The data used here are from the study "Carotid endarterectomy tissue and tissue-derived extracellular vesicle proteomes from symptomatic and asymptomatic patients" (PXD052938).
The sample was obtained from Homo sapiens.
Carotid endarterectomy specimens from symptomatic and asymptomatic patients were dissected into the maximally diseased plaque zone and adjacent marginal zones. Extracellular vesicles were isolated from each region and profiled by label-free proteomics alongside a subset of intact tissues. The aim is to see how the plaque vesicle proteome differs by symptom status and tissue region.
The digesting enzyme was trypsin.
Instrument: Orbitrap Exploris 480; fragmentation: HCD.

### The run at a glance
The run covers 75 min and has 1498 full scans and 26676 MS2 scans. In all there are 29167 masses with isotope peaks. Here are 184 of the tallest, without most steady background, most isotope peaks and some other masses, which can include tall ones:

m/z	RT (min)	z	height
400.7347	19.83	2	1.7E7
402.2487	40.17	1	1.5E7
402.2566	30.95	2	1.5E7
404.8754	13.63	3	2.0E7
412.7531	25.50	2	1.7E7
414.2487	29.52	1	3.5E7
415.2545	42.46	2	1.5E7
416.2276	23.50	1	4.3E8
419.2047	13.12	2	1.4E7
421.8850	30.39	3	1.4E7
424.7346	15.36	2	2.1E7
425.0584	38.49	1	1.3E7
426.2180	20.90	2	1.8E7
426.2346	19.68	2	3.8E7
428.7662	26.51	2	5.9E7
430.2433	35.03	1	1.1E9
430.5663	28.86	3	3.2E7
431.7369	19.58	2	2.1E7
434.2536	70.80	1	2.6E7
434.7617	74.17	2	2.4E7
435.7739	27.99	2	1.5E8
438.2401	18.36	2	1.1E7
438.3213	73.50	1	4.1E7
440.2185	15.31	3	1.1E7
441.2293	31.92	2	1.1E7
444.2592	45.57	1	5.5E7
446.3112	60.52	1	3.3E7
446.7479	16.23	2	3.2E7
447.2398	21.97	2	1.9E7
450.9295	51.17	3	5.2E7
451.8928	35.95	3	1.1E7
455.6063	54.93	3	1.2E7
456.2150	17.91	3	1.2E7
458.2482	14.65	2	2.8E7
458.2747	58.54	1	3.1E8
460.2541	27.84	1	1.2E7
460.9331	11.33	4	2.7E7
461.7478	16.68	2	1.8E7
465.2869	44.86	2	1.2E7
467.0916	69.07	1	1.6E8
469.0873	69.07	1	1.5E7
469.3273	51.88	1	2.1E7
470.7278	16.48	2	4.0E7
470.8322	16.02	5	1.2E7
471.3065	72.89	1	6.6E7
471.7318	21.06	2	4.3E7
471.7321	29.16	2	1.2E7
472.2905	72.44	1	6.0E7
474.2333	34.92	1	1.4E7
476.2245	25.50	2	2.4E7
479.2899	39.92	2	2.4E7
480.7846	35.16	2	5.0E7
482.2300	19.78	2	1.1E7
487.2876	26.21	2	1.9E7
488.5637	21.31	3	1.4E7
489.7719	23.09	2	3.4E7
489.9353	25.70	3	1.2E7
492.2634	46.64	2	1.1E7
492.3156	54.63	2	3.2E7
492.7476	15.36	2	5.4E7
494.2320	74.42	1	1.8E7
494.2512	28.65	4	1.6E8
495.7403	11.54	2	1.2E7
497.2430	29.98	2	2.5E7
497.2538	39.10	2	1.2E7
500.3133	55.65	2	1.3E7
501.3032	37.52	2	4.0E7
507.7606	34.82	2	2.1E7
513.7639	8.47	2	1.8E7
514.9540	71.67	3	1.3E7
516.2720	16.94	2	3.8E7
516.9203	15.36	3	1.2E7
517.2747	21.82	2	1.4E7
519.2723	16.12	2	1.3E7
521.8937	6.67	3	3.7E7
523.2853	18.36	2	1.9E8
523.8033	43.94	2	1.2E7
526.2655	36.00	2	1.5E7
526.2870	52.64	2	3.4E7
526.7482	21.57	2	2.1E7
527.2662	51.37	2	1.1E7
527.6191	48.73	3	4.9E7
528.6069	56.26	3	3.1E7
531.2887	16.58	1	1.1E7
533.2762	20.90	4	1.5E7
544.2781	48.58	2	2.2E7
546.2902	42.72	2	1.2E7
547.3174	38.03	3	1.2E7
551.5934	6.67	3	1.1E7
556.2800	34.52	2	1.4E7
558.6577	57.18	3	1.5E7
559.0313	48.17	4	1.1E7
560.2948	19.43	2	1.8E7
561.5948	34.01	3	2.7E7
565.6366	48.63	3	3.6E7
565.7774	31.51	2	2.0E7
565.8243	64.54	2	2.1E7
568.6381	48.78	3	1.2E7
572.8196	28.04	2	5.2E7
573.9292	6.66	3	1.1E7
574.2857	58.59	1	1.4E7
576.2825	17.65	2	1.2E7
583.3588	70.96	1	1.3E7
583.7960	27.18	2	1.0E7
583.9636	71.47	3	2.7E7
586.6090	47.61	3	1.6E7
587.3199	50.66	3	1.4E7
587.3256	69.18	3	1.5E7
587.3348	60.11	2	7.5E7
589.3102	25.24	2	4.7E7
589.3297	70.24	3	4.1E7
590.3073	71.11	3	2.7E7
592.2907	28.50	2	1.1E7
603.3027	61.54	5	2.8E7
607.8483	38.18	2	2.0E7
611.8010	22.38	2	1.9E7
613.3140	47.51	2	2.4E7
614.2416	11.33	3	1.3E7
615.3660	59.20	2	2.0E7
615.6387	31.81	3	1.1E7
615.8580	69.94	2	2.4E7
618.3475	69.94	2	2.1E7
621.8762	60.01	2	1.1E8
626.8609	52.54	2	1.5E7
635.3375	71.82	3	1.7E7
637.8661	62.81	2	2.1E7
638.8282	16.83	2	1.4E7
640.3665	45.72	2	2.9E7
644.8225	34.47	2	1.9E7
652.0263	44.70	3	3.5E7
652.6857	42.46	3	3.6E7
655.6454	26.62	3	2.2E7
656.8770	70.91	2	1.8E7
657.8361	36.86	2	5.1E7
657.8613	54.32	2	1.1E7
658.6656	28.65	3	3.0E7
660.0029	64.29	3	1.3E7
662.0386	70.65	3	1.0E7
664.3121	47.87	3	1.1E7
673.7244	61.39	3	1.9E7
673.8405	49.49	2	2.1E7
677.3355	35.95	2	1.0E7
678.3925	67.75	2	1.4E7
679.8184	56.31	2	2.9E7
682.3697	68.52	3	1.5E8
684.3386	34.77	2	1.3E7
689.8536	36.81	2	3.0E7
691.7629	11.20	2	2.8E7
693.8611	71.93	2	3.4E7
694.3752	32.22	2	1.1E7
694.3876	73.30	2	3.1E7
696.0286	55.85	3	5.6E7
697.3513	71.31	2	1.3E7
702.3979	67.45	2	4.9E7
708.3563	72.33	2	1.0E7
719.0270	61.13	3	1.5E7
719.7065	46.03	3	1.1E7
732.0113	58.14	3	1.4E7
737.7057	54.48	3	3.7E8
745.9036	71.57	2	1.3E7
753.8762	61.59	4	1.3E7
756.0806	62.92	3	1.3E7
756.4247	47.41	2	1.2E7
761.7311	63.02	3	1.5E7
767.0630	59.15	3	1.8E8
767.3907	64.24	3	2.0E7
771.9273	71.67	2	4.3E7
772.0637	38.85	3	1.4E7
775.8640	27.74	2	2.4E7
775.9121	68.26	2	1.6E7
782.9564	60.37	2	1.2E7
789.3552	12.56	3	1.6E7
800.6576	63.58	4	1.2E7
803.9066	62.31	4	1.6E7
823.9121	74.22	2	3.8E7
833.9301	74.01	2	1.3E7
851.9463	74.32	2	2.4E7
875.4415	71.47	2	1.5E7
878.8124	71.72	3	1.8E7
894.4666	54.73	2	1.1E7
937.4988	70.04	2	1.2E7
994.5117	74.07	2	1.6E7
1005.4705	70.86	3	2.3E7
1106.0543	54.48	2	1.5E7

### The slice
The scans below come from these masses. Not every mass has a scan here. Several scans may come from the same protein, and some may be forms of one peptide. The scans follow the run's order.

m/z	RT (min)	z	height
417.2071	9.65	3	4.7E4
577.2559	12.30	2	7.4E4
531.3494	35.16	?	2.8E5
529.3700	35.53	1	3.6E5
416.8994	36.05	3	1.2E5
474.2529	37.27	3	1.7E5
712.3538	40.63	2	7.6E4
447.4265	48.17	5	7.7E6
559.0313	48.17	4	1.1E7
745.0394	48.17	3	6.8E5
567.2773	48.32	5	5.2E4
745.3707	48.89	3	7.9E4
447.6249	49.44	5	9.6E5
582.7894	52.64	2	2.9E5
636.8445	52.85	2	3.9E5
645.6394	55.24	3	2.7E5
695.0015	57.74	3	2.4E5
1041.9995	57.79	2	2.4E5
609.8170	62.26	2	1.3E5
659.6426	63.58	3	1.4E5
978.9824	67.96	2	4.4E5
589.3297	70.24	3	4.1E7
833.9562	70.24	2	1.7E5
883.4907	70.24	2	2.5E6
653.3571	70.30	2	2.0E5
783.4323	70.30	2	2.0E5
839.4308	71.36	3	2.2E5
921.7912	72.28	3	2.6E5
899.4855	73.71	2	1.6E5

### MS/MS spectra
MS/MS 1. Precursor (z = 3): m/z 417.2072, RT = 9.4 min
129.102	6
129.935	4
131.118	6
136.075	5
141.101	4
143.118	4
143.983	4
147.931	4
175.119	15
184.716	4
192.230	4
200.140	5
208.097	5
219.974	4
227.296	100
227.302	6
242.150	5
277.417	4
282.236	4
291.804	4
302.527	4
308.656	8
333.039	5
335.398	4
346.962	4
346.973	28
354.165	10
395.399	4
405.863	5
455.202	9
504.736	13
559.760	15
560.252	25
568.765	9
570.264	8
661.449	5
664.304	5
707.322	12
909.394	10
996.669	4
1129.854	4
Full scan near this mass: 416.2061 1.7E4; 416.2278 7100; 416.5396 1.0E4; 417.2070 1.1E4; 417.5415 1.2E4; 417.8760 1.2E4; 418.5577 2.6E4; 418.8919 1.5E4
Candidate peptides:
#1 IQVW(ox)HEEHR, probability 0.90
Annotated peaks: y1 (175.119); b2 (242.150); y5 2+ (354.165); y6 2+ (455.202); y7 2+ (504.736); y8-H2O 2+ (559.760); y8-NH3 2+ (560.252); y8 2+ (568.765); y4 (570.264); y5 (707.322); y6 (909.394)

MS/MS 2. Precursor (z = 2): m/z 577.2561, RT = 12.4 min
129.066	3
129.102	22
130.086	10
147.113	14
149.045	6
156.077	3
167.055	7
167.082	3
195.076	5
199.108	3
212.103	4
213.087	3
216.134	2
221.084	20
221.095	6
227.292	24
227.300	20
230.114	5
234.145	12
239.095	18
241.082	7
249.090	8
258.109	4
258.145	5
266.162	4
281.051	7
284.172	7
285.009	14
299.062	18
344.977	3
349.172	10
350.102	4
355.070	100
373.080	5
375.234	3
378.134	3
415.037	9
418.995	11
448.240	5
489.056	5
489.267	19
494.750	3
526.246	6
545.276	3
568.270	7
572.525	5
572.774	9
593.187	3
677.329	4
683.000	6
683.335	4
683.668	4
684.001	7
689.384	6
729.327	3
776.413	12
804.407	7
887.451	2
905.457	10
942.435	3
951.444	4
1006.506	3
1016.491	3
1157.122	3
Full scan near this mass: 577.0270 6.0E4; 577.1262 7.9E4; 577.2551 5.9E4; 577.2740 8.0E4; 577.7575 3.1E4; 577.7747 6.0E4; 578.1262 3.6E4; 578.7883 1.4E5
Candidate peptides:
#1 SDM(ox)DQIVN(deam)SK, probability 0.90
Annotated peaks: y1-H2O (129.102); y1-NH3 (130.086); y1 (147.113); y2-H2O (216.134); y2 (234.145); y3 (349.172); b3 (350.102); y4 (448.240); b5 (593.187); y6 (689.384); y7 (804.407); y8-CH4SO (887.451); y8 (951.444)

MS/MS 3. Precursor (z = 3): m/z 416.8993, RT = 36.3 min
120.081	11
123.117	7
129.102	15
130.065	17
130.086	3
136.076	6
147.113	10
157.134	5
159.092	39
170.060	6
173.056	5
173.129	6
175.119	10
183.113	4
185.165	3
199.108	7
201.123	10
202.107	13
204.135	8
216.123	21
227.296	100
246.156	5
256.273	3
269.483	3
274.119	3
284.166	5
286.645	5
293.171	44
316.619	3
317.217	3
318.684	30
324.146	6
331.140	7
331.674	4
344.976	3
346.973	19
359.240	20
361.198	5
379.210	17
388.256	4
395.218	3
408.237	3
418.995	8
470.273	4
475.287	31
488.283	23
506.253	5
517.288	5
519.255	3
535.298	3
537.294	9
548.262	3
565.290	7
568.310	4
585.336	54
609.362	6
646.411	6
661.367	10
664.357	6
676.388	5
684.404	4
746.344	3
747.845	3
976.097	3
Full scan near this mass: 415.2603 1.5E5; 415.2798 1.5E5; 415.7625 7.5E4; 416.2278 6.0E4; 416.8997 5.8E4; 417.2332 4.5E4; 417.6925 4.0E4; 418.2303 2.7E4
Candidate peptides:
#1 LQHWVPELAR, probability 0.99
Annotated peaks: imm. W (159.092); y1 (175.119); y2 (246.156); y5-H2O 2+ (284.166); y5 2+ (293.171); y3 (359.240); b3-H2O (361.198); b3 (379.210); y4-H2O (470.273); y4 (488.283); a4 (537.294); b4-NH3 (548.262); b4 (565.290); y9 2+ (568.310); y5 (585.336); b5 (664.357); y6 (684.404)

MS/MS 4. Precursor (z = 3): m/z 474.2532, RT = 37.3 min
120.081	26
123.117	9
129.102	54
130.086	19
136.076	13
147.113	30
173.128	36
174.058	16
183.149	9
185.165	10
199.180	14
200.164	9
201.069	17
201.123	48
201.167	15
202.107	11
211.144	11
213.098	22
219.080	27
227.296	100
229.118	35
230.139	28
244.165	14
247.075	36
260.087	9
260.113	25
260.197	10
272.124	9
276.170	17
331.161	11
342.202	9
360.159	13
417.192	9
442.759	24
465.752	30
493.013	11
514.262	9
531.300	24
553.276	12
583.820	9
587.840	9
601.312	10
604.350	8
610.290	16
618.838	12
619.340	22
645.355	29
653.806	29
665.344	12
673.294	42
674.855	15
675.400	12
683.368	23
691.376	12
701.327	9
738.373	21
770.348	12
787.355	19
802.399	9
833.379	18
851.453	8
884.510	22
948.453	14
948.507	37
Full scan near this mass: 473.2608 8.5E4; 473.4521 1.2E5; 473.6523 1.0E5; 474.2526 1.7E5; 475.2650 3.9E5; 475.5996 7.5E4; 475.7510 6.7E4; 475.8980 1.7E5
Candidate peptides:
#1 MDLLPLHM(ox)GLHK, probability 0.98
Annotated peaks: y1-H2O (129.102); y1-NH3 (130.086); y1 (147.113); a2 (219.080); b2 (247.075); internal DLL (342.202); b3 (360.159); y9 2+ (531.300); y10 2+ (587.840); y5 (601.312); y11 2+ (645.355); internal PLHM(ox)GL (665.344); y6 (738.373); y7 (851.453); y8-CH4SO (884.510); y8 (948.507)

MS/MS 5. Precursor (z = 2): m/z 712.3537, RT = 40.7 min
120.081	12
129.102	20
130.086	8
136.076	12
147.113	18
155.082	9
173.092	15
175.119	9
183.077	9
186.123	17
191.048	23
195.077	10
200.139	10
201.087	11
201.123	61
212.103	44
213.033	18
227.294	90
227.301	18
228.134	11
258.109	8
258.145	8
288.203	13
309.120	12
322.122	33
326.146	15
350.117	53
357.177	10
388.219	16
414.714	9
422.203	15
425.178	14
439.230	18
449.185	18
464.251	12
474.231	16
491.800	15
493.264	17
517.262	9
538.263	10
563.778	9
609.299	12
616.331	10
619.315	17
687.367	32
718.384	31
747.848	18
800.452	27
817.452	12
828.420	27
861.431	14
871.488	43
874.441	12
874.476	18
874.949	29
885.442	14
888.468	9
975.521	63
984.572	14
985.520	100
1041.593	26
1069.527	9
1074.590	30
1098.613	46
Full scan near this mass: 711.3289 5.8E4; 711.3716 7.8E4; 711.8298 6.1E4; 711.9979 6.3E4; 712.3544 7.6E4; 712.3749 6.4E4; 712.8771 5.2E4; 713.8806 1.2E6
Candidate peptides:
#1 M(ox)W(ox)VTGVVTQGASR, probability 0.90
Annotated peaks: y1 (175.119); internal VTG (258.145); a2 (322.122); b2 (350.117); b3 (449.185); y6 (619.315); y7 (718.384); y8 (817.452); y9 (874.476); y10 (975.521); y11 (1074.590)

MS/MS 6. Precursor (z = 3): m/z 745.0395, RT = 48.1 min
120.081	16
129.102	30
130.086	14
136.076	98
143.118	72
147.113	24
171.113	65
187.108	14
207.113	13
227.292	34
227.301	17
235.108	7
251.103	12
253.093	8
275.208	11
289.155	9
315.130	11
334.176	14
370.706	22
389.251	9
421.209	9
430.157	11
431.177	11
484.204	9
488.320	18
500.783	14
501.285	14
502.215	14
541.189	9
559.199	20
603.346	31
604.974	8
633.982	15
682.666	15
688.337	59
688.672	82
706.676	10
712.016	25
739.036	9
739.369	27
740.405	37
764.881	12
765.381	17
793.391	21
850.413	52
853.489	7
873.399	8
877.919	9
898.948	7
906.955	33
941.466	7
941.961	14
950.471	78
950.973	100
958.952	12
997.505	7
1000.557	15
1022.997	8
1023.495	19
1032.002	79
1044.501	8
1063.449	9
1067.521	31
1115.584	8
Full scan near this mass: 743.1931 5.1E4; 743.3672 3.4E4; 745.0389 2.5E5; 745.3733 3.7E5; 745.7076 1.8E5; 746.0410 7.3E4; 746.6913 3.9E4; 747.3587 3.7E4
Candidate peptides:
#1 VAYSLNGHEFDFIHDVNKK, probability 0.99
Annotated peaks: imm. F (120.081); y1-H2O (129.102); y1-NH3 (130.086); imm. Y (136.076); a2 (143.118); y1 (147.113); b2 (171.113); internal AY-CO (207.113); internal AY (235.108); internal YS (251.103); internal HD (253.093); y2 (275.208); b3 (334.176); y6 2+ (370.706); y3 (389.251); b4 (421.209); y4 (488.320); y8 2+ (500.783); y8 2+ isotope (501.285); y5 (603.346); y16 3+ (633.982); y17 3+ (688.337); y17 3+ isotope (688.672); y18 3+ (712.016); precursor-H2O 3+ (739.036); precursor-NH3 3+ (739.369); y6 (740.405); y12 2+ (764.881); y12 2+ isotope (765.381); y13 2+ (793.391); y14 2+ (850.413); y7 (853.489); b15 2+ (873.399); y15 2+ (906.955); y16-H2O 2+ (941.466); y16-NH3 2+ (941.961); y16 2+ (950.471); y16 2+ isotope (950.973); y8 (1000.557); y17-H2O 2+ (1022.997); y17-NH3 2+ (1023.495); y17 2+ (1032.002); y18 2+ (1067.521); y9 (1115.584)

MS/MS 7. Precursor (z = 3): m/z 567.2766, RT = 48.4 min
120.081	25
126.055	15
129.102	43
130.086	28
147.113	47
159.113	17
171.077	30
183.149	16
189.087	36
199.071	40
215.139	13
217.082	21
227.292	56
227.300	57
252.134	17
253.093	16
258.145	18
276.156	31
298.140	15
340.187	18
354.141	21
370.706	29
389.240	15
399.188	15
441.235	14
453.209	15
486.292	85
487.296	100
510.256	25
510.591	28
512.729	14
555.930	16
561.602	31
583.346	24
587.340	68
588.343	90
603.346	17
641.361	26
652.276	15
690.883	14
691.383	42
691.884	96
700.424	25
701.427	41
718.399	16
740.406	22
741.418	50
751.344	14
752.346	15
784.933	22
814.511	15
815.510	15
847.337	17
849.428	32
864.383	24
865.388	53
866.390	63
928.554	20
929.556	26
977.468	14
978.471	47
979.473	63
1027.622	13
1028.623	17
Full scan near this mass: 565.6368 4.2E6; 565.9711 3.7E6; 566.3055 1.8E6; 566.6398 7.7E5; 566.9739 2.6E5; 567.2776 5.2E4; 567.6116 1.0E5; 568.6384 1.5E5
Relative to scan 6, this peptide measures about 533.29 Da lighter. Recurring here: scan 6's y1, y5, y6 and y6 2+.
Candidate peptides:
#1 NGHEFDFIHDVNKK, probability 0.75
Annotated peaks: imm. F (120.081); y1-H2O (129.102); y1-NH3 (130.086); y1 (147.113); y6 2+ (370.706); y12 3+ (510.256); y12 3+ isotope (510.591); precursor-NH3 3+ (561.602); y5 (603.346); y6 (740.406); b7 (847.337)

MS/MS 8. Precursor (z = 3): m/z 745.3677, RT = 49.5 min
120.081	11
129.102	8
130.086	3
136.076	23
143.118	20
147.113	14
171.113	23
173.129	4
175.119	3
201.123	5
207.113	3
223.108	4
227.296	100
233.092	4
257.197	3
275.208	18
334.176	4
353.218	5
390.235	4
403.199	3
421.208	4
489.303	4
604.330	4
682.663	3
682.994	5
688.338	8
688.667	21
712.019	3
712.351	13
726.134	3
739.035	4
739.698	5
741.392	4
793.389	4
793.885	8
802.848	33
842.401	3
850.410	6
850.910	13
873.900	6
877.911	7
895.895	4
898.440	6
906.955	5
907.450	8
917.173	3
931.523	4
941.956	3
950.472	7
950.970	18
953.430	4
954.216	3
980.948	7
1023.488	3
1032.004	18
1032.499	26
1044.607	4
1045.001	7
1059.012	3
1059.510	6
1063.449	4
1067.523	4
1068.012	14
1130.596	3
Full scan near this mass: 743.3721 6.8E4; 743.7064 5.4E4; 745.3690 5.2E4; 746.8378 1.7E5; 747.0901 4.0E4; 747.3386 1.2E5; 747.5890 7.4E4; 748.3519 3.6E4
Relative to scan 6, the neutral mass is about 0.98 Da heavier. Shared peaks include scan 6's b2, b3, b4, y1 and y2. Moved by the same mass, divided by the ion's charge: scan 6's y3 to 390.235, y4 to 489.303, y5 to 604.330, y6 to 741.392, y13 2+ to 793.885.
Candidate peptides:
#1 VAYSLNGHEFDFIHDVN(deam)KK, probability 0.99
Annotated peaks: imm. F (120.081); y1-H2O (129.102); y1-NH3 (130.086); imm. Y (136.076); a2 (143.118); y1 (147.113); b2 (171.113); internal SL-CO (173.129); internal SL (201.123); y2-H2O (257.197); y2 (275.208); b3 (334.176); y3 (390.235); b4-H2O (403.199); b4 (421.208); y4 (489.303); y5 (604.330); y17 3+ (688.667); precursor-NH3 3+ (739.698); y6 (741.392); y13 2+ (793.885); y14 2+ (850.910); y15-H2O 2+ (898.440); y15 2+ (907.450); y16-H2O 2+ (941.956); y16 2+ (950.970); y17-H2O 2+ (1023.488); y17 2+ (1032.499); y18-H2O 2+ (1059.012); y18-NH3 2+ (1059.510); y18 2+ (1068.012)

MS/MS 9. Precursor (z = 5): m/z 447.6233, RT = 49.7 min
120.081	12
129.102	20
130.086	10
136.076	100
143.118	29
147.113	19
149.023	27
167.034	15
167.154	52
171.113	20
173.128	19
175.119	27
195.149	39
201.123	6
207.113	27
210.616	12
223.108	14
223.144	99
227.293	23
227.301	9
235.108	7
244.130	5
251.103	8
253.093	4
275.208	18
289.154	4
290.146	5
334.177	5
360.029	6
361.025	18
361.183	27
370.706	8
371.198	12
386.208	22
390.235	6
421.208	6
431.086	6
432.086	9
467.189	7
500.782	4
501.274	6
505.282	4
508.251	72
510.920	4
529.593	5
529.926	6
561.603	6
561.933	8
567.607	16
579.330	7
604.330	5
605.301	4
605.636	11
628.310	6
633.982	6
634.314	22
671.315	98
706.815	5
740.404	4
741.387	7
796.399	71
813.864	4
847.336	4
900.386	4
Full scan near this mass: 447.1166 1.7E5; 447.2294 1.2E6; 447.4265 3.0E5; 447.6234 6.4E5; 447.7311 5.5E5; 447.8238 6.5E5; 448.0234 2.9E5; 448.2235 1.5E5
Same neutral mass as scan 8, at another charge and at about the same time. Shared peaks include scan 8's b2, b3, b4, y1, y2, y3, y5 and y6.
Candidate peptides:
#1 VAYSLNGHEFDFIHDVN(deam)KK, probability 0.95
Annotated peaks: imm. F (120.081); y1-H2O (129.102); y1-NH3 (130.086); imm. Y (136.076); a2 (143.118); y1 (147.113); b2 (171.113); y2 (275.208); b3 (334.177); y6 2+ (371.198); y3 (390.235); b4 (421.208); internal HDVN(deam) (467.189); y8 2+ (501.274); y13 3+ (529.593); y13 3+ isotope (529.926); y14 3+ (567.607); y5 (604.330); y15 3+ (605.301); y16 3+ (634.314); y6 (741.387)

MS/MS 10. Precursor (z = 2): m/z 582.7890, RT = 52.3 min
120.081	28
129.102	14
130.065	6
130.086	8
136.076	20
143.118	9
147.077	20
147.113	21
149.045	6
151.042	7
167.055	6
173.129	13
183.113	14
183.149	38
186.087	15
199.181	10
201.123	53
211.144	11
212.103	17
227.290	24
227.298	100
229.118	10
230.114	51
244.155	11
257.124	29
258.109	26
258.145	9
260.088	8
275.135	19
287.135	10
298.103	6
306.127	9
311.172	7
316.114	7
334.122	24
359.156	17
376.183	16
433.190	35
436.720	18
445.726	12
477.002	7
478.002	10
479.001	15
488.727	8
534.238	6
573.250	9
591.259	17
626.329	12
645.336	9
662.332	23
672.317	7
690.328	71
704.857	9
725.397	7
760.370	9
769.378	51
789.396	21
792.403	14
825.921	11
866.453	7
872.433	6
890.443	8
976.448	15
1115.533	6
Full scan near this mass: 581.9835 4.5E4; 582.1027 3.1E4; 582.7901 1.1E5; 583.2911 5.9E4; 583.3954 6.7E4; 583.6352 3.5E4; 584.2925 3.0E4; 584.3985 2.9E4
Candidate peptides:
#1 M(ox)WVTGVVTQGA, probability 0.95
Annotated peaks: y2 (147.077); y3-H2O (257.124); y3-NH3 (258.109); internal VTG (258.145); y3 (275.135); internal TQG (287.135); a2 (306.127); b2-H2O (316.114); b2 (334.122); y4-NH3 (359.156); y4 (376.183); b3 (433.190); b4 (534.238); b5-H2O (573.250); b5 (591.259); b6-CH4SO (626.329); a6 (662.332); b6-H2O (672.317); b6 (690.328); b7-CH4SO (725.397); b7 (789.396); b8-H2O (872.433); b8 (890.443)

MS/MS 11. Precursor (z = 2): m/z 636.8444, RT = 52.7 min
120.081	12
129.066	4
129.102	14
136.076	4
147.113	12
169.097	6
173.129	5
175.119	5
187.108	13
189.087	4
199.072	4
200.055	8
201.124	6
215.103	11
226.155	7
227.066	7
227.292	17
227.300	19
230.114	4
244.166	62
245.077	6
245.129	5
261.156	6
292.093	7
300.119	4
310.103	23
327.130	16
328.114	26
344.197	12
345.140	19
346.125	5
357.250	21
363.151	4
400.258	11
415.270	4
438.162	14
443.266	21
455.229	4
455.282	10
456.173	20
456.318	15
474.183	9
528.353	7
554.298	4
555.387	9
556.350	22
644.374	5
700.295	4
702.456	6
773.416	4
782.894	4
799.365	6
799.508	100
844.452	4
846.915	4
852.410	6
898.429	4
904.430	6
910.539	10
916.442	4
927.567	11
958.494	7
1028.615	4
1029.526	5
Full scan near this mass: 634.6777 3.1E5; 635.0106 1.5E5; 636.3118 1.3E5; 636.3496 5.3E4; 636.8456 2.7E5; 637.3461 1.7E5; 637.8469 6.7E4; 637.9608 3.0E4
Candidate peptides:
#1 EN(deam)TQPFVVLPK, probability 0.98
Annotated peaks: imm. F (120.081); y1-H2O (129.102); y1 (147.113); y2-H2O (226.155); b2-H2O (227.066); internal TQ (230.114); y2 (244.166); b2 (245.077); internal PF (245.129); internal N(deam)TQ-H2O (327.130); b3-H2O (328.114); internal PFV (344.197); internal N(deam)TQ (345.140); b3 (346.125); y3 (357.250); y7 2+ (400.258); internal PFVV (443.266); b4-H2O (456.173); y4 (456.318); b4 (474.183); y5 (555.387); internal PFVVL (556.350); b6-H2O (700.295); y6 (702.456); b7-H2O (799.365); y7 (799.508); b8-H2O (898.429); y8-NH3 (910.539); b8 (916.442); y8 (927.567); y9 (1028.615); b9 (1029.526)

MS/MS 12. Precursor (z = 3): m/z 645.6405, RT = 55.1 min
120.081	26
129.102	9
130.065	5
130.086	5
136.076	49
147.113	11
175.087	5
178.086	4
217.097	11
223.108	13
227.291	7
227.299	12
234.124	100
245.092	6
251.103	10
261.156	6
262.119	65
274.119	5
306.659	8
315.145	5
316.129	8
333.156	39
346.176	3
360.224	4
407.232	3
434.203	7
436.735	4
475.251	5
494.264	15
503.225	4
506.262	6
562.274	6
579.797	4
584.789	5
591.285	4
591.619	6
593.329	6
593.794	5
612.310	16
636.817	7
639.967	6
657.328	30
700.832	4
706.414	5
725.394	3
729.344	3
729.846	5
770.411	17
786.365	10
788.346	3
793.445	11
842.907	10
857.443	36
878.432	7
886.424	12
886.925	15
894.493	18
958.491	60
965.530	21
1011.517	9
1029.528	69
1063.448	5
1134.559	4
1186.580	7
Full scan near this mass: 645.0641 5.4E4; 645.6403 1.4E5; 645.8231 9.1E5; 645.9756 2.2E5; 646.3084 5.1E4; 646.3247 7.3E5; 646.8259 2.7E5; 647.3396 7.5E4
Candidate peptides:
#1 YSLNGHEFDFIHDVNK, probability 0.99
Annotated peaks: imm. F (120.081); y1-H2O (129.102); y1-NH3 (130.086); imm. Y (136.076); y1 (147.113); a2 (223.108); b2 (251.103); y2 (261.156); y5 2+ (306.659); b3-H2O (346.176); y3 (360.224); y7 2+ (436.735); y4 (475.251); y14 3+ (562.274); y15 3+ (591.285); y15 3+ isotope (591.619); y5 (612.310); precursor-NH3 3+ (639.967); y11 2+ (700.832); y6 (725.394); y12 2+ (729.344); y12 2+ isotope (729.846); y13 2+ (786.365); b13 2+ (788.346); y14 2+ (842.907); y15 2+ (886.424); y15 2+ isotope (886.925); b9 (1063.448); y9 (1134.559)

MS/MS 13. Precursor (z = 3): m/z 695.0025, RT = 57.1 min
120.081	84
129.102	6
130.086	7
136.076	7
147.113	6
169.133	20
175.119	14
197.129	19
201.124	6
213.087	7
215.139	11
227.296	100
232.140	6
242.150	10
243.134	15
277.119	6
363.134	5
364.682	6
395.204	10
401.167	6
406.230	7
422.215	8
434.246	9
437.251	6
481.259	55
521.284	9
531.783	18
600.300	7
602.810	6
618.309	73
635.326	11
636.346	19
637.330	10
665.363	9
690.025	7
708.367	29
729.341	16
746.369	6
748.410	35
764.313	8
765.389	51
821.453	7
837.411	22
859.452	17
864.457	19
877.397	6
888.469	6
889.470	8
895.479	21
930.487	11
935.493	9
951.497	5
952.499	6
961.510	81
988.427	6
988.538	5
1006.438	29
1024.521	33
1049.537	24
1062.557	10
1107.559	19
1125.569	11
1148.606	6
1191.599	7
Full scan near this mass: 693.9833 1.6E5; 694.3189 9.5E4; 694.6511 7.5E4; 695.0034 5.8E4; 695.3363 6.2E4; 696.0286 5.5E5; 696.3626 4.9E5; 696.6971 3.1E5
Candidate peptides:
#1 VTTM(ox)DAELEFAIQPN(deam)TTGK, probability 0.98
Annotated peaks: imm. F (120.081); y1-H2O (129.102); y1-NH3 (130.086); y1 (147.113); b2 (201.124); y7-H2O 2+ (364.682); y4 (406.230); y6-H2O (600.300); y6 (618.309); y7-NH3 (729.341); y7 (746.369); b7 (764.313); y8 (859.452); b8 (877.397); y9 (930.487); b9-H2O (988.427); b9 (1006.438)

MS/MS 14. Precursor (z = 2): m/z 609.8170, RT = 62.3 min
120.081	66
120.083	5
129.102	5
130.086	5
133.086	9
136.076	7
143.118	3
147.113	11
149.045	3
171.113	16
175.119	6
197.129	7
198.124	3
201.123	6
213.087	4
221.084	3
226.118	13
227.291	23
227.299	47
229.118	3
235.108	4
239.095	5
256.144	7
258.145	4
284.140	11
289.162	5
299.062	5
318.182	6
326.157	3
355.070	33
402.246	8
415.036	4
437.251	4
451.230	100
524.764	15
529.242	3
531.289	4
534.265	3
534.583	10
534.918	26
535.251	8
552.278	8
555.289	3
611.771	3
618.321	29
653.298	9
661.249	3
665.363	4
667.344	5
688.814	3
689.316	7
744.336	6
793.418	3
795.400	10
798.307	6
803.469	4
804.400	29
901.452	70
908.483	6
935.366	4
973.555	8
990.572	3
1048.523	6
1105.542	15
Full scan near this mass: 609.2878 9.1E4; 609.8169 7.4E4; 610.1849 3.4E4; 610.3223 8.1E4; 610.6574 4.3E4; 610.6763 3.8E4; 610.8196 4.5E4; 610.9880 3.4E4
Candidate peptides:
#1 IGFPWSEIRN, probability 0.99
Annotated peaks: imm. F (120.081); a2 (143.118); b2 (171.113); internal PW-CO (256.144); internal PW (284.140); y2 (289.162); b3 (318.182); y3 (402.246); y7 2+ (451.230); y8 2+ (524.764); y4 (531.289); y5 (618.321); y6 (804.400); y7 (901.452); y8 (1048.523); y9 (1105.542)

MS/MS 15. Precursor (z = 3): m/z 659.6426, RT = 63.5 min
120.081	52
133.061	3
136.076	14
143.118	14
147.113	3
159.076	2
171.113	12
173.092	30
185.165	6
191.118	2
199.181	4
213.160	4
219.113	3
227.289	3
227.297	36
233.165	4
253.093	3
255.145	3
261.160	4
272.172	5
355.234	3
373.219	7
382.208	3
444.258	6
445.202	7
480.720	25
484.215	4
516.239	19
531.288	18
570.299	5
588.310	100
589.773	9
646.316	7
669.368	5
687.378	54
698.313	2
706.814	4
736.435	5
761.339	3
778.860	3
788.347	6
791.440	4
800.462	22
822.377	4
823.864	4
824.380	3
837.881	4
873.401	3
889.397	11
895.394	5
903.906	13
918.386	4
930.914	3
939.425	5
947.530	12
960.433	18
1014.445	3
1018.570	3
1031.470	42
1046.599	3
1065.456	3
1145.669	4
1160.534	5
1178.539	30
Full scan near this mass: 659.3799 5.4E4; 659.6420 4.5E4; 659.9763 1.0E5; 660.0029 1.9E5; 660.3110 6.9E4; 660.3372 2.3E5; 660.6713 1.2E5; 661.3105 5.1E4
Against scan 6, this peptide measures about 256.19 Da lighter. The peaks in common include that scan's b2 and b15 2+. Shifted by that mass, divided by the ion's charge: that scan's y3 to 133.061 (y1 here), y6 to 484.215 (y4 here), y15 2+ to 778.860 (y13 2+ here), y16 2+ to 822.377 (y14 2+ here), y17 2+ to 903.906 (y15 2+ here).
Candidate peptides:
#1 VAYSLNGHEFDFIHDVN, probability 0.90
Annotated peaks: imm. F (120.081); y1 (133.061); imm. Y (136.076); a2 (143.118); b2 (171.113); y4 (484.215); y13 2+ (778.860); y14 2+ (822.377); b15 2+ (873.401); y15-NH3 2+ (895.394); y15 2+ (903.906); y16-NH3 2+ (930.914); y16 2+ (939.425)

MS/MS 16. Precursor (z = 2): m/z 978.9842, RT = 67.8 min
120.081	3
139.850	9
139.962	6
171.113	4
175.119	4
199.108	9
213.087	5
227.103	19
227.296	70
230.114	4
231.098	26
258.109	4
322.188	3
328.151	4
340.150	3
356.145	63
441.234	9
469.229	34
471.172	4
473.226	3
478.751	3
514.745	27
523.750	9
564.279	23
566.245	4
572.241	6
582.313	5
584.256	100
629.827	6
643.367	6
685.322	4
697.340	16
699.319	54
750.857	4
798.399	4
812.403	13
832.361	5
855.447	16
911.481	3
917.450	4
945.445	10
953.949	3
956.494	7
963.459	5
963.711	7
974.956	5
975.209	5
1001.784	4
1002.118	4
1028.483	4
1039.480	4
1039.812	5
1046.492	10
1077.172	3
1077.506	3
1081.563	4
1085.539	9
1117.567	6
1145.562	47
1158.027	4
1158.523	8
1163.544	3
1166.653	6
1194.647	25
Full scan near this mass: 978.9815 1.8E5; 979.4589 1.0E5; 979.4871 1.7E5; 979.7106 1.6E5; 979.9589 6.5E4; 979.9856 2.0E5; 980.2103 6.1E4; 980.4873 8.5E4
Candidate peptides:
#1 RGNEDIM(ox)ITVIPEEIDP, probability 0.99
Annotated peaks: internal PE-CO (199.108); y2-H2O (213.087); internal PE (227.103); y2 (231.098); internal PEE (356.145); internal IPEE (469.229); y4 (473.226); b9-H2O 2+ (514.745); b9 2+ (523.750); b10-H2O 2+ (564.279); b5 (572.241); y5-H2O (584.256); b11 2+ (629.827); b6 (685.322); y6 (699.319); y7 (812.403); b7 (832.361); a8 (917.450); b8 (945.445); b9-H2O (1028.483); b9 (1046.492); b10-CH4SO (1081.563); a10 (1117.567); b10 (1145.562); b11-CH4SO (1194.647)

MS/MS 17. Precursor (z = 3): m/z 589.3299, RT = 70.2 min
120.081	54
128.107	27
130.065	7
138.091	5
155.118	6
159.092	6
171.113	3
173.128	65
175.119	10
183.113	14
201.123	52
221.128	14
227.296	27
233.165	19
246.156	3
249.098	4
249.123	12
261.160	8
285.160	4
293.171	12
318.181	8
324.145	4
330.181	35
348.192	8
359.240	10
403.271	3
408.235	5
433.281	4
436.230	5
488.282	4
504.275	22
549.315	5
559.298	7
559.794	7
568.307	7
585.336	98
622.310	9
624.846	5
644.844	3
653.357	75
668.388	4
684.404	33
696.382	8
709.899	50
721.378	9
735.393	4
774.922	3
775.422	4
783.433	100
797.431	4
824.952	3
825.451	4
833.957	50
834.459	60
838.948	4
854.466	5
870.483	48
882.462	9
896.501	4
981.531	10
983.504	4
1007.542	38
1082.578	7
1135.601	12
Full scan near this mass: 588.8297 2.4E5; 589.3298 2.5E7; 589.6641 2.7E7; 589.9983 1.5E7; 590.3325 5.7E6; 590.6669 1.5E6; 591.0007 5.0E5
Compared with scan 3, the neutral mass is about 517.29 Da heavier. Recurring here: scan 3's y1, y2, y3, y4, y5, y5 2+, y6 and y9 2+. Moved by the same mass: that scan's b3 to 896.501 (b8 here), b4 to 1082.578 (b9 here).
Candidate peptides:
#1 VTFLGLQHWVPELAR, probability 0.99
Annotated peaks: imm. F (120.081); imm. W (159.092); internal LG (171.113); a2 (173.128); y1 (175.119); b2-H2O (183.113); b2 (201.123); internal TF-CO (221.128); internal FL-CO (233.165); y2 (246.156); internal TF (249.123); internal FL (261.160); y5 2+ (293.171); internal FLG (318.181); internal HW (324.145); b3-H2O (330.181); b3 (348.192); y3 (359.240); internal GLQH (436.230); y4 (488.282); y8 2+ (504.275); y9-H2O 2+ (559.298); y9-NH3 2+ (559.794); y9 2+ (568.307); y5 (585.336); y10 2+ (624.846); y11-NH3 2+ (644.844); y11 2+ (653.357); y6 (684.404); y12 2+ (709.899); y13-NH3 2+ (774.922); y13-NH3 2+ isotope (775.422); y13 2+ (783.433); y14-H2O 2+ (824.952); y14-NH3 2+ (825.451); y14 2+ (833.957); y14 2+ isotope (834.459); y7 (870.483); b8 (896.501); y8 (1007.542); b9 (1082.578); y9 (1135.601)

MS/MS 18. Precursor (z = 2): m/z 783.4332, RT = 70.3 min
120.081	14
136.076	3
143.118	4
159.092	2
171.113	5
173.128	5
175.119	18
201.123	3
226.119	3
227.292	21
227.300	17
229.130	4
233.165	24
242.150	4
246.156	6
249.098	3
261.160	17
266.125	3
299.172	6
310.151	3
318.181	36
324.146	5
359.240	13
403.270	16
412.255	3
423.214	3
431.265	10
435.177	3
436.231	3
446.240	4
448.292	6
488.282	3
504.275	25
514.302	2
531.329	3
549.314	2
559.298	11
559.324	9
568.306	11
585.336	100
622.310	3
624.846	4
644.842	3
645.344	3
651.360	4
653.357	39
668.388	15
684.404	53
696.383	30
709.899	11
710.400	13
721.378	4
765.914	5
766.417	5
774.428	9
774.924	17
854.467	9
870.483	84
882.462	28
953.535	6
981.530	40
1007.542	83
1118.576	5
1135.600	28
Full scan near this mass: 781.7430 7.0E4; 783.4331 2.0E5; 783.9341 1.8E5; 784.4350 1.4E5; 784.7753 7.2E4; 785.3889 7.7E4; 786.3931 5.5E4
Compared with scan 17, the neutral mass is about 200.12 Da lighter. Recurring here: scan 17's y7, y8, y8 2+, y9, y9 2+, y10 2+, y11 2+ and y12 2+. Shifted by that mass: that scan's b8 to 696.383 (b6 here), b9 to 882.462 (b7 here).
Candidate peptides:
#1 FLGLQHWVPELAR, probability 0.99
Annotated peaks: imm. F (120.081); internal LG-CO (143.118); imm. W (159.092); internal LG (171.113); y1 (175.119); y2-NH3 (229.130); a2 (233.165); internal LQ (242.150); y2 (246.156); b2 (261.160); internal QH (266.125); internal GLQ (299.172); b3 (318.181); internal HW (324.146); y3 (359.240); a4 (403.270); internal LGLQ (412.255); internal HWV (423.214); b4 (431.265); internal GLQH (436.231); y4 (488.282); y8 2+ (504.275); a5 (531.329); y9-H2O 2+ (559.298); b5 (559.324); y9 2+ (568.306); y5 (585.336); y10 2+ (624.846); y11-NH3 2+ (644.842); y11-NH3 2+ isotope (645.344); y11 2+ (653.357); a6 (668.388); y6 (684.404); b6 (696.383); y12 2+ (709.899); y12 2+ isotope (710.400); precursor-H2O 2+ (774.428); precursor-NH3 2+ (774.924); a7 (854.467); y7 (870.483); b7 (882.462); a8 (953.535); b8 (981.530); y8 (1007.542); y9-NH3 (1118.576); y9 (1135.600)

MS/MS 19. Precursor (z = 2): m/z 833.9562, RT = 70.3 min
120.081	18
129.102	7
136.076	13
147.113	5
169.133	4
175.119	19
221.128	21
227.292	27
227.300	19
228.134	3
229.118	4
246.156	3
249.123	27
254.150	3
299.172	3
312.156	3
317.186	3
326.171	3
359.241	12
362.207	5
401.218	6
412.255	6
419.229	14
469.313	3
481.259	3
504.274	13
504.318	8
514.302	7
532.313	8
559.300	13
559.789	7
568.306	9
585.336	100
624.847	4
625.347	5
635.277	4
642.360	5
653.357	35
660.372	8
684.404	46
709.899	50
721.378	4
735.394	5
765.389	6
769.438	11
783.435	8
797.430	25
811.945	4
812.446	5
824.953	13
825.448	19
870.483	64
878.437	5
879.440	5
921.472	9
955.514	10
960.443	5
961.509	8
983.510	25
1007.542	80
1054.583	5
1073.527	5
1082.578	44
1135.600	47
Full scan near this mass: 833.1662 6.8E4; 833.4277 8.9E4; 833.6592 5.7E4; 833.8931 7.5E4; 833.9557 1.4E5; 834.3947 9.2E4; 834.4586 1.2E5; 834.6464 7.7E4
Compared with scan 17, the neutral mass is about 99.07 Da lighter. The two peak together, so the shorter may have broken off the longer in the ion source. Recurring here: scan 17's y8, y8 2+, y9, y9 2+, y10 2+, y11 2+, y12 2+ and y13 2+. Shifted by that mass: that scan's b3 to 249.123 (b2 here), b8 to 797.430 (b7 here), b9 to 983.510 (b8 here).
Candidate peptides:
#1 TFLGLQHWVPELAR, probability 0.99
Annotated peaks: imm. F (120.081); y1 (175.119); a2 (221.128); y2 (246.156); b2 (249.123); internal GLQ (299.172); internal VPE (326.171); y3 (359.241); b3 (362.207); b4-H2O (401.218); internal LGLQ (412.255); b4 (419.229); y8 2+ (504.274); a5 (504.318); b5-H2O (514.302); b5 (532.313); y9-H2O 2+ (559.300); y9-NH3 2+ (559.789); y9 2+ (568.306); y5 (585.336); y10 2+ (624.847); y10 2+ isotope (625.347); b6-H2O (642.360); y11 2+ (653.357); b6 (660.372); y6 (684.404); y12 2+ (709.899); a7 (769.438); y13 2+ (783.435); b7 (797.430); precursor-H2O 2+ (824.953); precursor-NH3 2+ (825.448); y7 (870.483); a8 (955.514); b8 (983.510); y8 (1007.542); a9 (1054.583); b9 (1082.578); y9 (1135.600)

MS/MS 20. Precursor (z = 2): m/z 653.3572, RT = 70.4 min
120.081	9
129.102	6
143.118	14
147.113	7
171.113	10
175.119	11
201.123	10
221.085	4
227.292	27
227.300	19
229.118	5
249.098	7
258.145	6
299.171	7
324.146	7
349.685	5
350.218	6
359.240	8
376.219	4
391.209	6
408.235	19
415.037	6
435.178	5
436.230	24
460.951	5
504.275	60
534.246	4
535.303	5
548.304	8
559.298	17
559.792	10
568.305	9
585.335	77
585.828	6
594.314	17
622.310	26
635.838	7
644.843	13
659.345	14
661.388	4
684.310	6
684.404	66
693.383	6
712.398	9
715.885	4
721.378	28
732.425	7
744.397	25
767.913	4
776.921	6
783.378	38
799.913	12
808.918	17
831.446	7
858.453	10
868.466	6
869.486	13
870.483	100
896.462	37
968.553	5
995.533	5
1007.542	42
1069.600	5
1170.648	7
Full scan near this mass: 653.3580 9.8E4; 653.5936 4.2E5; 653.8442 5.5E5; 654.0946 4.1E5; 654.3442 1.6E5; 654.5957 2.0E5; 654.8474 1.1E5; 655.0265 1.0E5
Against scan 3, the neutral mass is about 57.02 Da heavier. Recurring here: that scan's y1, y3, y5, y6 and y9 2+. Moved by the same mass: that scan's b3 to 436.230 (b4 here), b4 to 622.310 (b5 here), b5 to 721.378 (b6 here).
Candidate peptides:
#1 GLQHWVPELAR, probability 0.99
Annotated peaks: a2 (143.118); b2 (171.113); y1 (175.119); b3 (299.171); internal HW (324.146); y3 (359.240); a4 (408.235); b4 (436.230); y8 2+ (504.275); y9-H2O 2+ (559.298); y9-NH3 2+ (559.792); y9 2+ (568.305); y5 (585.335); a5 (594.314); b5 (622.310); precursor-NH3 2+ (644.843); y6 (684.404); a6 (693.383); b6 (721.378); y7 (870.483); y8 (1007.542)

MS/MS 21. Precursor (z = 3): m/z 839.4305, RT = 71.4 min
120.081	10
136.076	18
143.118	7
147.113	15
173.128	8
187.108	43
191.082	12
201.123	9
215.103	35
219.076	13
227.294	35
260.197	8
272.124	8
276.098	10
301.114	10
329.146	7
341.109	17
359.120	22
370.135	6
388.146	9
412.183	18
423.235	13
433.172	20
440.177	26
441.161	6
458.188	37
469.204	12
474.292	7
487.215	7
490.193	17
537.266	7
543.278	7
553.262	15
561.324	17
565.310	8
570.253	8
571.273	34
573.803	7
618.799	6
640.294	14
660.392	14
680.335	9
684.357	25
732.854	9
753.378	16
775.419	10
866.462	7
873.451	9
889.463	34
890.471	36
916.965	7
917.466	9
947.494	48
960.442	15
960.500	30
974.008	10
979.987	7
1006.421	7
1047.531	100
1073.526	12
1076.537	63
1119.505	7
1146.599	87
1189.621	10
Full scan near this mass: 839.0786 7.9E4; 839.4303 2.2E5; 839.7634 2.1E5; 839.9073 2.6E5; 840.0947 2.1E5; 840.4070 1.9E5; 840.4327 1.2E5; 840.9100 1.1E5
Candidate peptides:
#1 ENDVIISIN(deam)GQSVVSANDVSDVIK, probability 0.85
#2 ENDVIISINGQ(deam)SVVSANDVSDVIK, probability 0.05
Annotated peaks (best match): y1 (147.113); internal IS-CO (173.128); internal SV (187.108); internal IS (201.123); internal DV (215.103); y2 (260.197); internal N(deam)GQ (301.114); internal NDV (329.146); b3-H2O (341.109); b3 (359.120); internal N(deam)GQS (388.146); b4-H2O (440.177); b4-NH3 (441.161); b4 (458.188); y4 (474.292); a5 (543.278); b5-H2O (553.262); y5 (561.324); b5 (571.273); y11 2+ (573.803); y6 (660.392); b6 (684.357); b7-H2O (753.378); y7 (775.419); b8-H2O (866.462); y17 2+ (873.451); y8 (889.463); y8 isotope (890.471); y18 2+ (916.965); y18 2+ isotope (917.466); y9 (960.500); y10 (1047.531); y11 (1146.599)

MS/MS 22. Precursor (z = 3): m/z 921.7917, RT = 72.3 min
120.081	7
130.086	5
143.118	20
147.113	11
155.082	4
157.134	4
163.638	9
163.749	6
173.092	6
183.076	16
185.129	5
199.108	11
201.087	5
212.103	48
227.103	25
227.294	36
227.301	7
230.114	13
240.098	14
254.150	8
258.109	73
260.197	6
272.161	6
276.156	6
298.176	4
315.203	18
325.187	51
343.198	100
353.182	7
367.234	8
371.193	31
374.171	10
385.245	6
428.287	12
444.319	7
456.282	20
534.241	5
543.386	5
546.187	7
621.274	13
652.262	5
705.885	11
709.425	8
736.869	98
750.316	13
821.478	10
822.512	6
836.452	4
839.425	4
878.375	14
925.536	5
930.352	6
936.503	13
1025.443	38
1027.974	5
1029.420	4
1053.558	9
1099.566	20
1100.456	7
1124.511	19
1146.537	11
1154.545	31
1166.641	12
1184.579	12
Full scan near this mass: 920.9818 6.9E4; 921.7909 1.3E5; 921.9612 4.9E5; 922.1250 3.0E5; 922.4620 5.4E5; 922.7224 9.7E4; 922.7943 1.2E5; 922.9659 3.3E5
Candidate peptides:
#1 ASAILPGVLGSETLSNEVFQESEEEK, probability 0.99
Annotated peaks: imm. F (120.081); y1-NH3 (130.086); y1 (147.113); internal PG (155.082); internal AI-CO (157.134); internal AI (185.129); b3-H2O (212.103); b3 (230.114); internal PGV (254.150); internal SAI (272.161); y2 (276.156); a4 (315.203); b4-H2O (325.187); b4 (343.198); internal LPGV (367.234); internal SAIL (385.245); a5 (428.287); b5 (456.282); y4 (534.241); y5 (621.274); b8 (709.425); y6 (750.316); b9 (822.512); y7 (878.375); y8 (1025.443); y18 2+ (1027.974); y9 (1124.511); y21 2+ (1154.545)
Looks chimeric with: EAGIPEFYDYDVALIK (2+, m/z 921.96): b2 (201.087); b3 (258.109); y2 (260.197); b4 (371.193); y4 (444.319); y5 (543.386); y7 (821.478); y8 (936.503); y9 (1099.566)

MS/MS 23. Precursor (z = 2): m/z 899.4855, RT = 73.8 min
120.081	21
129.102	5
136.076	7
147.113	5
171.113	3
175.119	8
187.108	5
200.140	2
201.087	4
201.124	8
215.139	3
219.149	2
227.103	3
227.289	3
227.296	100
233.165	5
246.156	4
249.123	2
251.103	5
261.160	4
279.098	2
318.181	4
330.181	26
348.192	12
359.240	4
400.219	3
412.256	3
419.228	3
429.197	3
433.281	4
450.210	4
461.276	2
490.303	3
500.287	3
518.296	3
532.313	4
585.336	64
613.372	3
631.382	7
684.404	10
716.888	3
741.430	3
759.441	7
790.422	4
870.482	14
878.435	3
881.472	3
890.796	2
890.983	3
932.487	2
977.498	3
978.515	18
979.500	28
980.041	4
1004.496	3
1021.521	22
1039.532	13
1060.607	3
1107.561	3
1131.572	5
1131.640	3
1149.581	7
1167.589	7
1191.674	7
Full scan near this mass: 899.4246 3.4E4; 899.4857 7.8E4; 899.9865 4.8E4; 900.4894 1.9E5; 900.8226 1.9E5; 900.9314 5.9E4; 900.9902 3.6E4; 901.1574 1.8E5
Candidate peptides: no confident match

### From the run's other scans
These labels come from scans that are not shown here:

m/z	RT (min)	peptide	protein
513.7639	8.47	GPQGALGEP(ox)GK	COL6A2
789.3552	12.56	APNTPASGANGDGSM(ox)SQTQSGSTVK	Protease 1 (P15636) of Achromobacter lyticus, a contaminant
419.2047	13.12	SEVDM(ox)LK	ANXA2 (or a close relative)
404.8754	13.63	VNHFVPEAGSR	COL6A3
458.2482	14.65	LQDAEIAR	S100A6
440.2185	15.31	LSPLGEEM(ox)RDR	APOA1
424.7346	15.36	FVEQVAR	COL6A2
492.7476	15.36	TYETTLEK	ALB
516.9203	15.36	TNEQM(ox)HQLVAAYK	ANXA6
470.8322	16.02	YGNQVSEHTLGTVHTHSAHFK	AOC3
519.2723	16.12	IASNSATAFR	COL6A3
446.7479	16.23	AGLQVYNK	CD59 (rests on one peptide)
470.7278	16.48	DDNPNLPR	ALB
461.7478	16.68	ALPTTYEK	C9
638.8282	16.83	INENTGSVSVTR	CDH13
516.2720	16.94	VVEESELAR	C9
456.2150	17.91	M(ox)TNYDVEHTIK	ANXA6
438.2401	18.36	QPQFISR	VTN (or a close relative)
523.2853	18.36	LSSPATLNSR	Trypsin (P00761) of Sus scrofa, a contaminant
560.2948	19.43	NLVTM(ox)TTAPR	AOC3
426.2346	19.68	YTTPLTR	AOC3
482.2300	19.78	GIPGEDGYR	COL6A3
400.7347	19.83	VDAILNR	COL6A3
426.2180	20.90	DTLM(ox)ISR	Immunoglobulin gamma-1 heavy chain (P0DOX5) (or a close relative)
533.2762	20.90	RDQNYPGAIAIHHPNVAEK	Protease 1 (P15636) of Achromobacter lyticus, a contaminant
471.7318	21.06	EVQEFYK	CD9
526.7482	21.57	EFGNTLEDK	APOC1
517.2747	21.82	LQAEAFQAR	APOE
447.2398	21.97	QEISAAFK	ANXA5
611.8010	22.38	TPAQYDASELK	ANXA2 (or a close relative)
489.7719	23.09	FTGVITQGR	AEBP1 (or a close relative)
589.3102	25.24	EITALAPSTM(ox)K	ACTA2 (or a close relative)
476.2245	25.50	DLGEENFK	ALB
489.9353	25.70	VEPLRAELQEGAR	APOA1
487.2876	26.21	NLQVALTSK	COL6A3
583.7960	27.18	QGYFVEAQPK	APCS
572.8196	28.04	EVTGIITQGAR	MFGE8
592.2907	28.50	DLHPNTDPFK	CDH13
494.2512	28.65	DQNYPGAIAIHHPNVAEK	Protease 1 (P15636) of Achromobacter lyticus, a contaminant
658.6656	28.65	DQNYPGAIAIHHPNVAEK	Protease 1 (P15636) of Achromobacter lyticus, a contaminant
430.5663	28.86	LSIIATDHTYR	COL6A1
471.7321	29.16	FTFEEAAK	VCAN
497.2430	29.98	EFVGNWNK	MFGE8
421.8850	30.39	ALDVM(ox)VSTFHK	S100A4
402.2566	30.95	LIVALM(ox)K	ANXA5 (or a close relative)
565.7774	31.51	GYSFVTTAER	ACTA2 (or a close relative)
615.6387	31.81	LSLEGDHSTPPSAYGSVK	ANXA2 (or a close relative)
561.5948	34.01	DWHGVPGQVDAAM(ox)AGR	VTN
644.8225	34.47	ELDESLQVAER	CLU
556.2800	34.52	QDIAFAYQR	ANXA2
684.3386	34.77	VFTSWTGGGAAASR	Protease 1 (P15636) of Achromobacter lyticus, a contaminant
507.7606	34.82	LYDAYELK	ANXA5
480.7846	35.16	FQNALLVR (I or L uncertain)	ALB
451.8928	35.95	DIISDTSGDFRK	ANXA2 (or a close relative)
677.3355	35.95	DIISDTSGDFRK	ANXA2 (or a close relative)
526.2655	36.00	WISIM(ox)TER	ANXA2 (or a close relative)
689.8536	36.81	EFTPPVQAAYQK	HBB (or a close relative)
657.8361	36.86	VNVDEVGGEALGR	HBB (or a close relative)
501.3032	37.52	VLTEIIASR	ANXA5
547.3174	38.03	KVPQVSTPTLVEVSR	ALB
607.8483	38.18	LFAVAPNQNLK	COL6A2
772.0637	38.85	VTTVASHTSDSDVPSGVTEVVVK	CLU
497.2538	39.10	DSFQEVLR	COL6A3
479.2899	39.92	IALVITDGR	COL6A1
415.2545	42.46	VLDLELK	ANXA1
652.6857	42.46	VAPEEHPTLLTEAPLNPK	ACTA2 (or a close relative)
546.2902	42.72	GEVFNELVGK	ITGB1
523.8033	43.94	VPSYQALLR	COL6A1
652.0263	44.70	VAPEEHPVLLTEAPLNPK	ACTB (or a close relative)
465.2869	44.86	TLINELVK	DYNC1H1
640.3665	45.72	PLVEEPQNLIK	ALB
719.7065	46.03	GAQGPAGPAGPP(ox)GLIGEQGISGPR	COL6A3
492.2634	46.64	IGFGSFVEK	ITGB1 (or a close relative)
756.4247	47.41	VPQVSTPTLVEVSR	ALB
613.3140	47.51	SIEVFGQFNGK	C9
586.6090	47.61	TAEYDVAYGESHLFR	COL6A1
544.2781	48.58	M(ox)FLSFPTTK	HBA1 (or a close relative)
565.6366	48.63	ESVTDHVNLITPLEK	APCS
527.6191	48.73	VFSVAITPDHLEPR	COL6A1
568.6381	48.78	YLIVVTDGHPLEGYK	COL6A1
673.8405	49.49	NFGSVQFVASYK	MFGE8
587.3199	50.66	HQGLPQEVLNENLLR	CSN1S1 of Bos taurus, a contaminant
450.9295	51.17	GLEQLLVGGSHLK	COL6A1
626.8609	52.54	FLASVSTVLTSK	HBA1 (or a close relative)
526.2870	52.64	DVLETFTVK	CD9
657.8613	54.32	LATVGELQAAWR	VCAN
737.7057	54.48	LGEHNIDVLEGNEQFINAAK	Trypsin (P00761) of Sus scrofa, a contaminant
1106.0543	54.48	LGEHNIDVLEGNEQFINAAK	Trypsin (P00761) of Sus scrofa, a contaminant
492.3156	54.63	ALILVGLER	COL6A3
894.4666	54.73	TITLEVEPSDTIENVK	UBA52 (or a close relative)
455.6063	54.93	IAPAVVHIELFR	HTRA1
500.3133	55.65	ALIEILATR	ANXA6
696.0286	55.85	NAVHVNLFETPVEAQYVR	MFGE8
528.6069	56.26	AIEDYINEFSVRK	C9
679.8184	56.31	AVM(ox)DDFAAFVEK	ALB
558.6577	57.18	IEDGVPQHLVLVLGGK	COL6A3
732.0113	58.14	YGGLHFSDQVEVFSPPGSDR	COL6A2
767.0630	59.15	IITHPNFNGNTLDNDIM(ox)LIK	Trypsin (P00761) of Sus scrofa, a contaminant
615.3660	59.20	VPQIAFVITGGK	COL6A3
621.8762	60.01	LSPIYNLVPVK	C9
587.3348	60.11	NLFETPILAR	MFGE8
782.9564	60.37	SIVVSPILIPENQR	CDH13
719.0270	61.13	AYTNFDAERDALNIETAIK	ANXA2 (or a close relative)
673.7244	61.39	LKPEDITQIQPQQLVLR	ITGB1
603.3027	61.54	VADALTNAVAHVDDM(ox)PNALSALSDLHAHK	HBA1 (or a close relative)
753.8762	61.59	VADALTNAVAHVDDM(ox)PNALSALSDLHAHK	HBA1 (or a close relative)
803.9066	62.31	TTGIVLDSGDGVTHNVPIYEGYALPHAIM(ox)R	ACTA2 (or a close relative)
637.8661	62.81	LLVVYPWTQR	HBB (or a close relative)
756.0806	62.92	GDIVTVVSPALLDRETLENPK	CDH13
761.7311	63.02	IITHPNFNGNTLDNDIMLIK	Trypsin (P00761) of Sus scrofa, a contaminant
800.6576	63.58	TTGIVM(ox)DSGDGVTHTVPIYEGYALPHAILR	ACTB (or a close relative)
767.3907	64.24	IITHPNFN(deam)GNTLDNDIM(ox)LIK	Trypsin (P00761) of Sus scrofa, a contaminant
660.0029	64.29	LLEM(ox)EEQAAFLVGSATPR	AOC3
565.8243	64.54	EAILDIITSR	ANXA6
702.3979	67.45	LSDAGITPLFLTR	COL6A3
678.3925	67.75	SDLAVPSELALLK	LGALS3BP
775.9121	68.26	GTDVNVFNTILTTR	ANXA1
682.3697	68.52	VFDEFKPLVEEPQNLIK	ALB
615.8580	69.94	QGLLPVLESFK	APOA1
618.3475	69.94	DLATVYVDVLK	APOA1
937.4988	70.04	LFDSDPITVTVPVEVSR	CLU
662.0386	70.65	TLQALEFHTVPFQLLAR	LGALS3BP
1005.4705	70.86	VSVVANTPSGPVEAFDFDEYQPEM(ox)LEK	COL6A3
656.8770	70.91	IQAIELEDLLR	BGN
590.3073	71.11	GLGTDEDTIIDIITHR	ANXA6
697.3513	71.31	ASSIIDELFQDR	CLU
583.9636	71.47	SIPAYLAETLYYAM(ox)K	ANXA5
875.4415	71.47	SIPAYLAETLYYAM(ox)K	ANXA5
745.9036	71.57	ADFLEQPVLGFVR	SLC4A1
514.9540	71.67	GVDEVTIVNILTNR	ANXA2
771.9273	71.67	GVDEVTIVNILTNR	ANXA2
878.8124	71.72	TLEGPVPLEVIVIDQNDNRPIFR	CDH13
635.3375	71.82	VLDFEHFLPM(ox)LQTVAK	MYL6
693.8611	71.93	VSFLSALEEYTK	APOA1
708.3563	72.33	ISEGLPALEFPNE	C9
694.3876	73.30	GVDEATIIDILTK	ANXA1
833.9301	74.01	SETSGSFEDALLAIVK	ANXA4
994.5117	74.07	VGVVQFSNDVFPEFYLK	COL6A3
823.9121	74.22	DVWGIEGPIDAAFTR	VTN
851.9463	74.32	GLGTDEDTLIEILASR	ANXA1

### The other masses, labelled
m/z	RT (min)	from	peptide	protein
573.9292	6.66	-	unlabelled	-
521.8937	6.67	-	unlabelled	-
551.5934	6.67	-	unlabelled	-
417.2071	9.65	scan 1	IQVW(ox)HEEHR	MSN
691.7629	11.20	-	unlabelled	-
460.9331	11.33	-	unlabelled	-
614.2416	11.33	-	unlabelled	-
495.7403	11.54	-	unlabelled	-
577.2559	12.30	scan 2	SDM(ox)DQIVN(deam)SK	NIBAN1
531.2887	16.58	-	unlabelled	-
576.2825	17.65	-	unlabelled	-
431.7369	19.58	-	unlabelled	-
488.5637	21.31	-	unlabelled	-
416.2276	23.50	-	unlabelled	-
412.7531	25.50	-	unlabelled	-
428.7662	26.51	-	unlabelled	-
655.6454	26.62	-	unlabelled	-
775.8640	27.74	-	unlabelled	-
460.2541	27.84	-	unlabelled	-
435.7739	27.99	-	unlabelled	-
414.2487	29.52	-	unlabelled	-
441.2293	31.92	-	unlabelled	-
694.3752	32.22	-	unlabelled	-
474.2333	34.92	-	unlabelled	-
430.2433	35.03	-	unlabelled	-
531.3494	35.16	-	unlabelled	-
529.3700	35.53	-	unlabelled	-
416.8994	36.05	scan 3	LQHWVPELAR	MFGE8
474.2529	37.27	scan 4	MDLLPLHM(ox)GLHK	TGM2
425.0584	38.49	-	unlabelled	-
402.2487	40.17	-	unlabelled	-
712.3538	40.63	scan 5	M(ox)W(ox)VTGVVTQGASR	MFGE8
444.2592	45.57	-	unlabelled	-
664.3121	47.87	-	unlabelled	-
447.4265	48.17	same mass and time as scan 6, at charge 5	VAYSLNGHEFDFIHDVNKK	MFGE8
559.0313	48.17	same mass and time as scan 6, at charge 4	VAYSLNGHEFDFIHDVNKK	MFGE8
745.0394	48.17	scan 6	VAYSLNGHEFDFIHDVNKK	MFGE8
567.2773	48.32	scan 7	NGHEFDFIHDVNKK (uncertain)	MFGE8, if the peptide is right
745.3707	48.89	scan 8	VAYSLNGHEFDFIHDVN(deam)KK	MFGE8
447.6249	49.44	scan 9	VAYSLNGHEFDFIHDVN(deam)KK	MFGE8
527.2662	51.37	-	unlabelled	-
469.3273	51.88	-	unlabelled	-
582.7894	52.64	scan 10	M(ox)WVTGVVTQGA	MFGE8
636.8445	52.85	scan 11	EN(deam)TQPFVVLPK	NIBAN1
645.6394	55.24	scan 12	YSLNGHEFDFIHDVNK	MFGE8
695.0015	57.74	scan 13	VTTM(ox)DAELEFAIQPN(deam)TTGK	MSN (or a close relative)
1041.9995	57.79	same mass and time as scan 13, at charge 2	VTTM(ox)DAELEFAIQPN(deam)TTGK	MSN (or a close relative)
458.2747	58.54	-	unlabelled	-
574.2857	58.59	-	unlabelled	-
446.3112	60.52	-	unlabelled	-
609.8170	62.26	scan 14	IGFPWSEIRN	MSN (or a close relative)
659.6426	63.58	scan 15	VAYSLNGHEFDFIHDVN	MFGE8
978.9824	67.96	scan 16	RGNEDIM(ox)ITVIPEEIDP	HTRA1
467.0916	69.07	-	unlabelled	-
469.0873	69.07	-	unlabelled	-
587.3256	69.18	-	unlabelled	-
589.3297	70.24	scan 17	VTFLGLQHWVPELAR	MFGE8
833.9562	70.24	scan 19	TFLGLQHWVPELAR	MFGE8
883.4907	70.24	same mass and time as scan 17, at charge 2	VTFLGLQHWVPELAR	MFGE8
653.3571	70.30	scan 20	GLQHWVPELAR	MFGE8
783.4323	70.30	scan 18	FLGLQHWVPELAR	MFGE8
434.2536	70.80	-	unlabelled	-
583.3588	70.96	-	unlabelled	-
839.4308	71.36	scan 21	ENDVIISIN(deam)GQSVVSANDVSDVIK (site uncertain)	HTRA1
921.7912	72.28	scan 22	ASAILPGVLGSETLSNEVFQESEEEK	NIBAN1
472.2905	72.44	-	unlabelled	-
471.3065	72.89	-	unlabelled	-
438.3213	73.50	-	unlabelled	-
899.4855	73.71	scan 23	unlabelled	-
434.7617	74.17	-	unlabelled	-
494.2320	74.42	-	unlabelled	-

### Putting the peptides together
- Scans 1, 13 and 14: 3 peptides of Moesin (MSN, P26038). These scans cover residues 9-27, 172-180 and 238-247 of its 577 residues. 2 of the peptides could also come from a close relative.
- Scans 2, 11 and 22: 3 peptides of Protein Niban 1 (NIBAN1, Q9BZQ8). These scans cover residues 150-160, 311-320 and 601-626 of its 928 residues.
- Scans 3, 5, 6, 8, 9, 10, 12, 15, 17, 18, 19 and 20: 10 peptides of Lactadherin (MFGE8, Q08431). These scans cover residues 93-107, 136-148 and 160-178 of its 387 residues. Scan 7 may belong here too.
- Scans 16 and 21: 2 peptides of Serine protease HTRA1 (HTRA1, Q92743). These scans cover residues 430-453 and 464-480 of its 480 residues.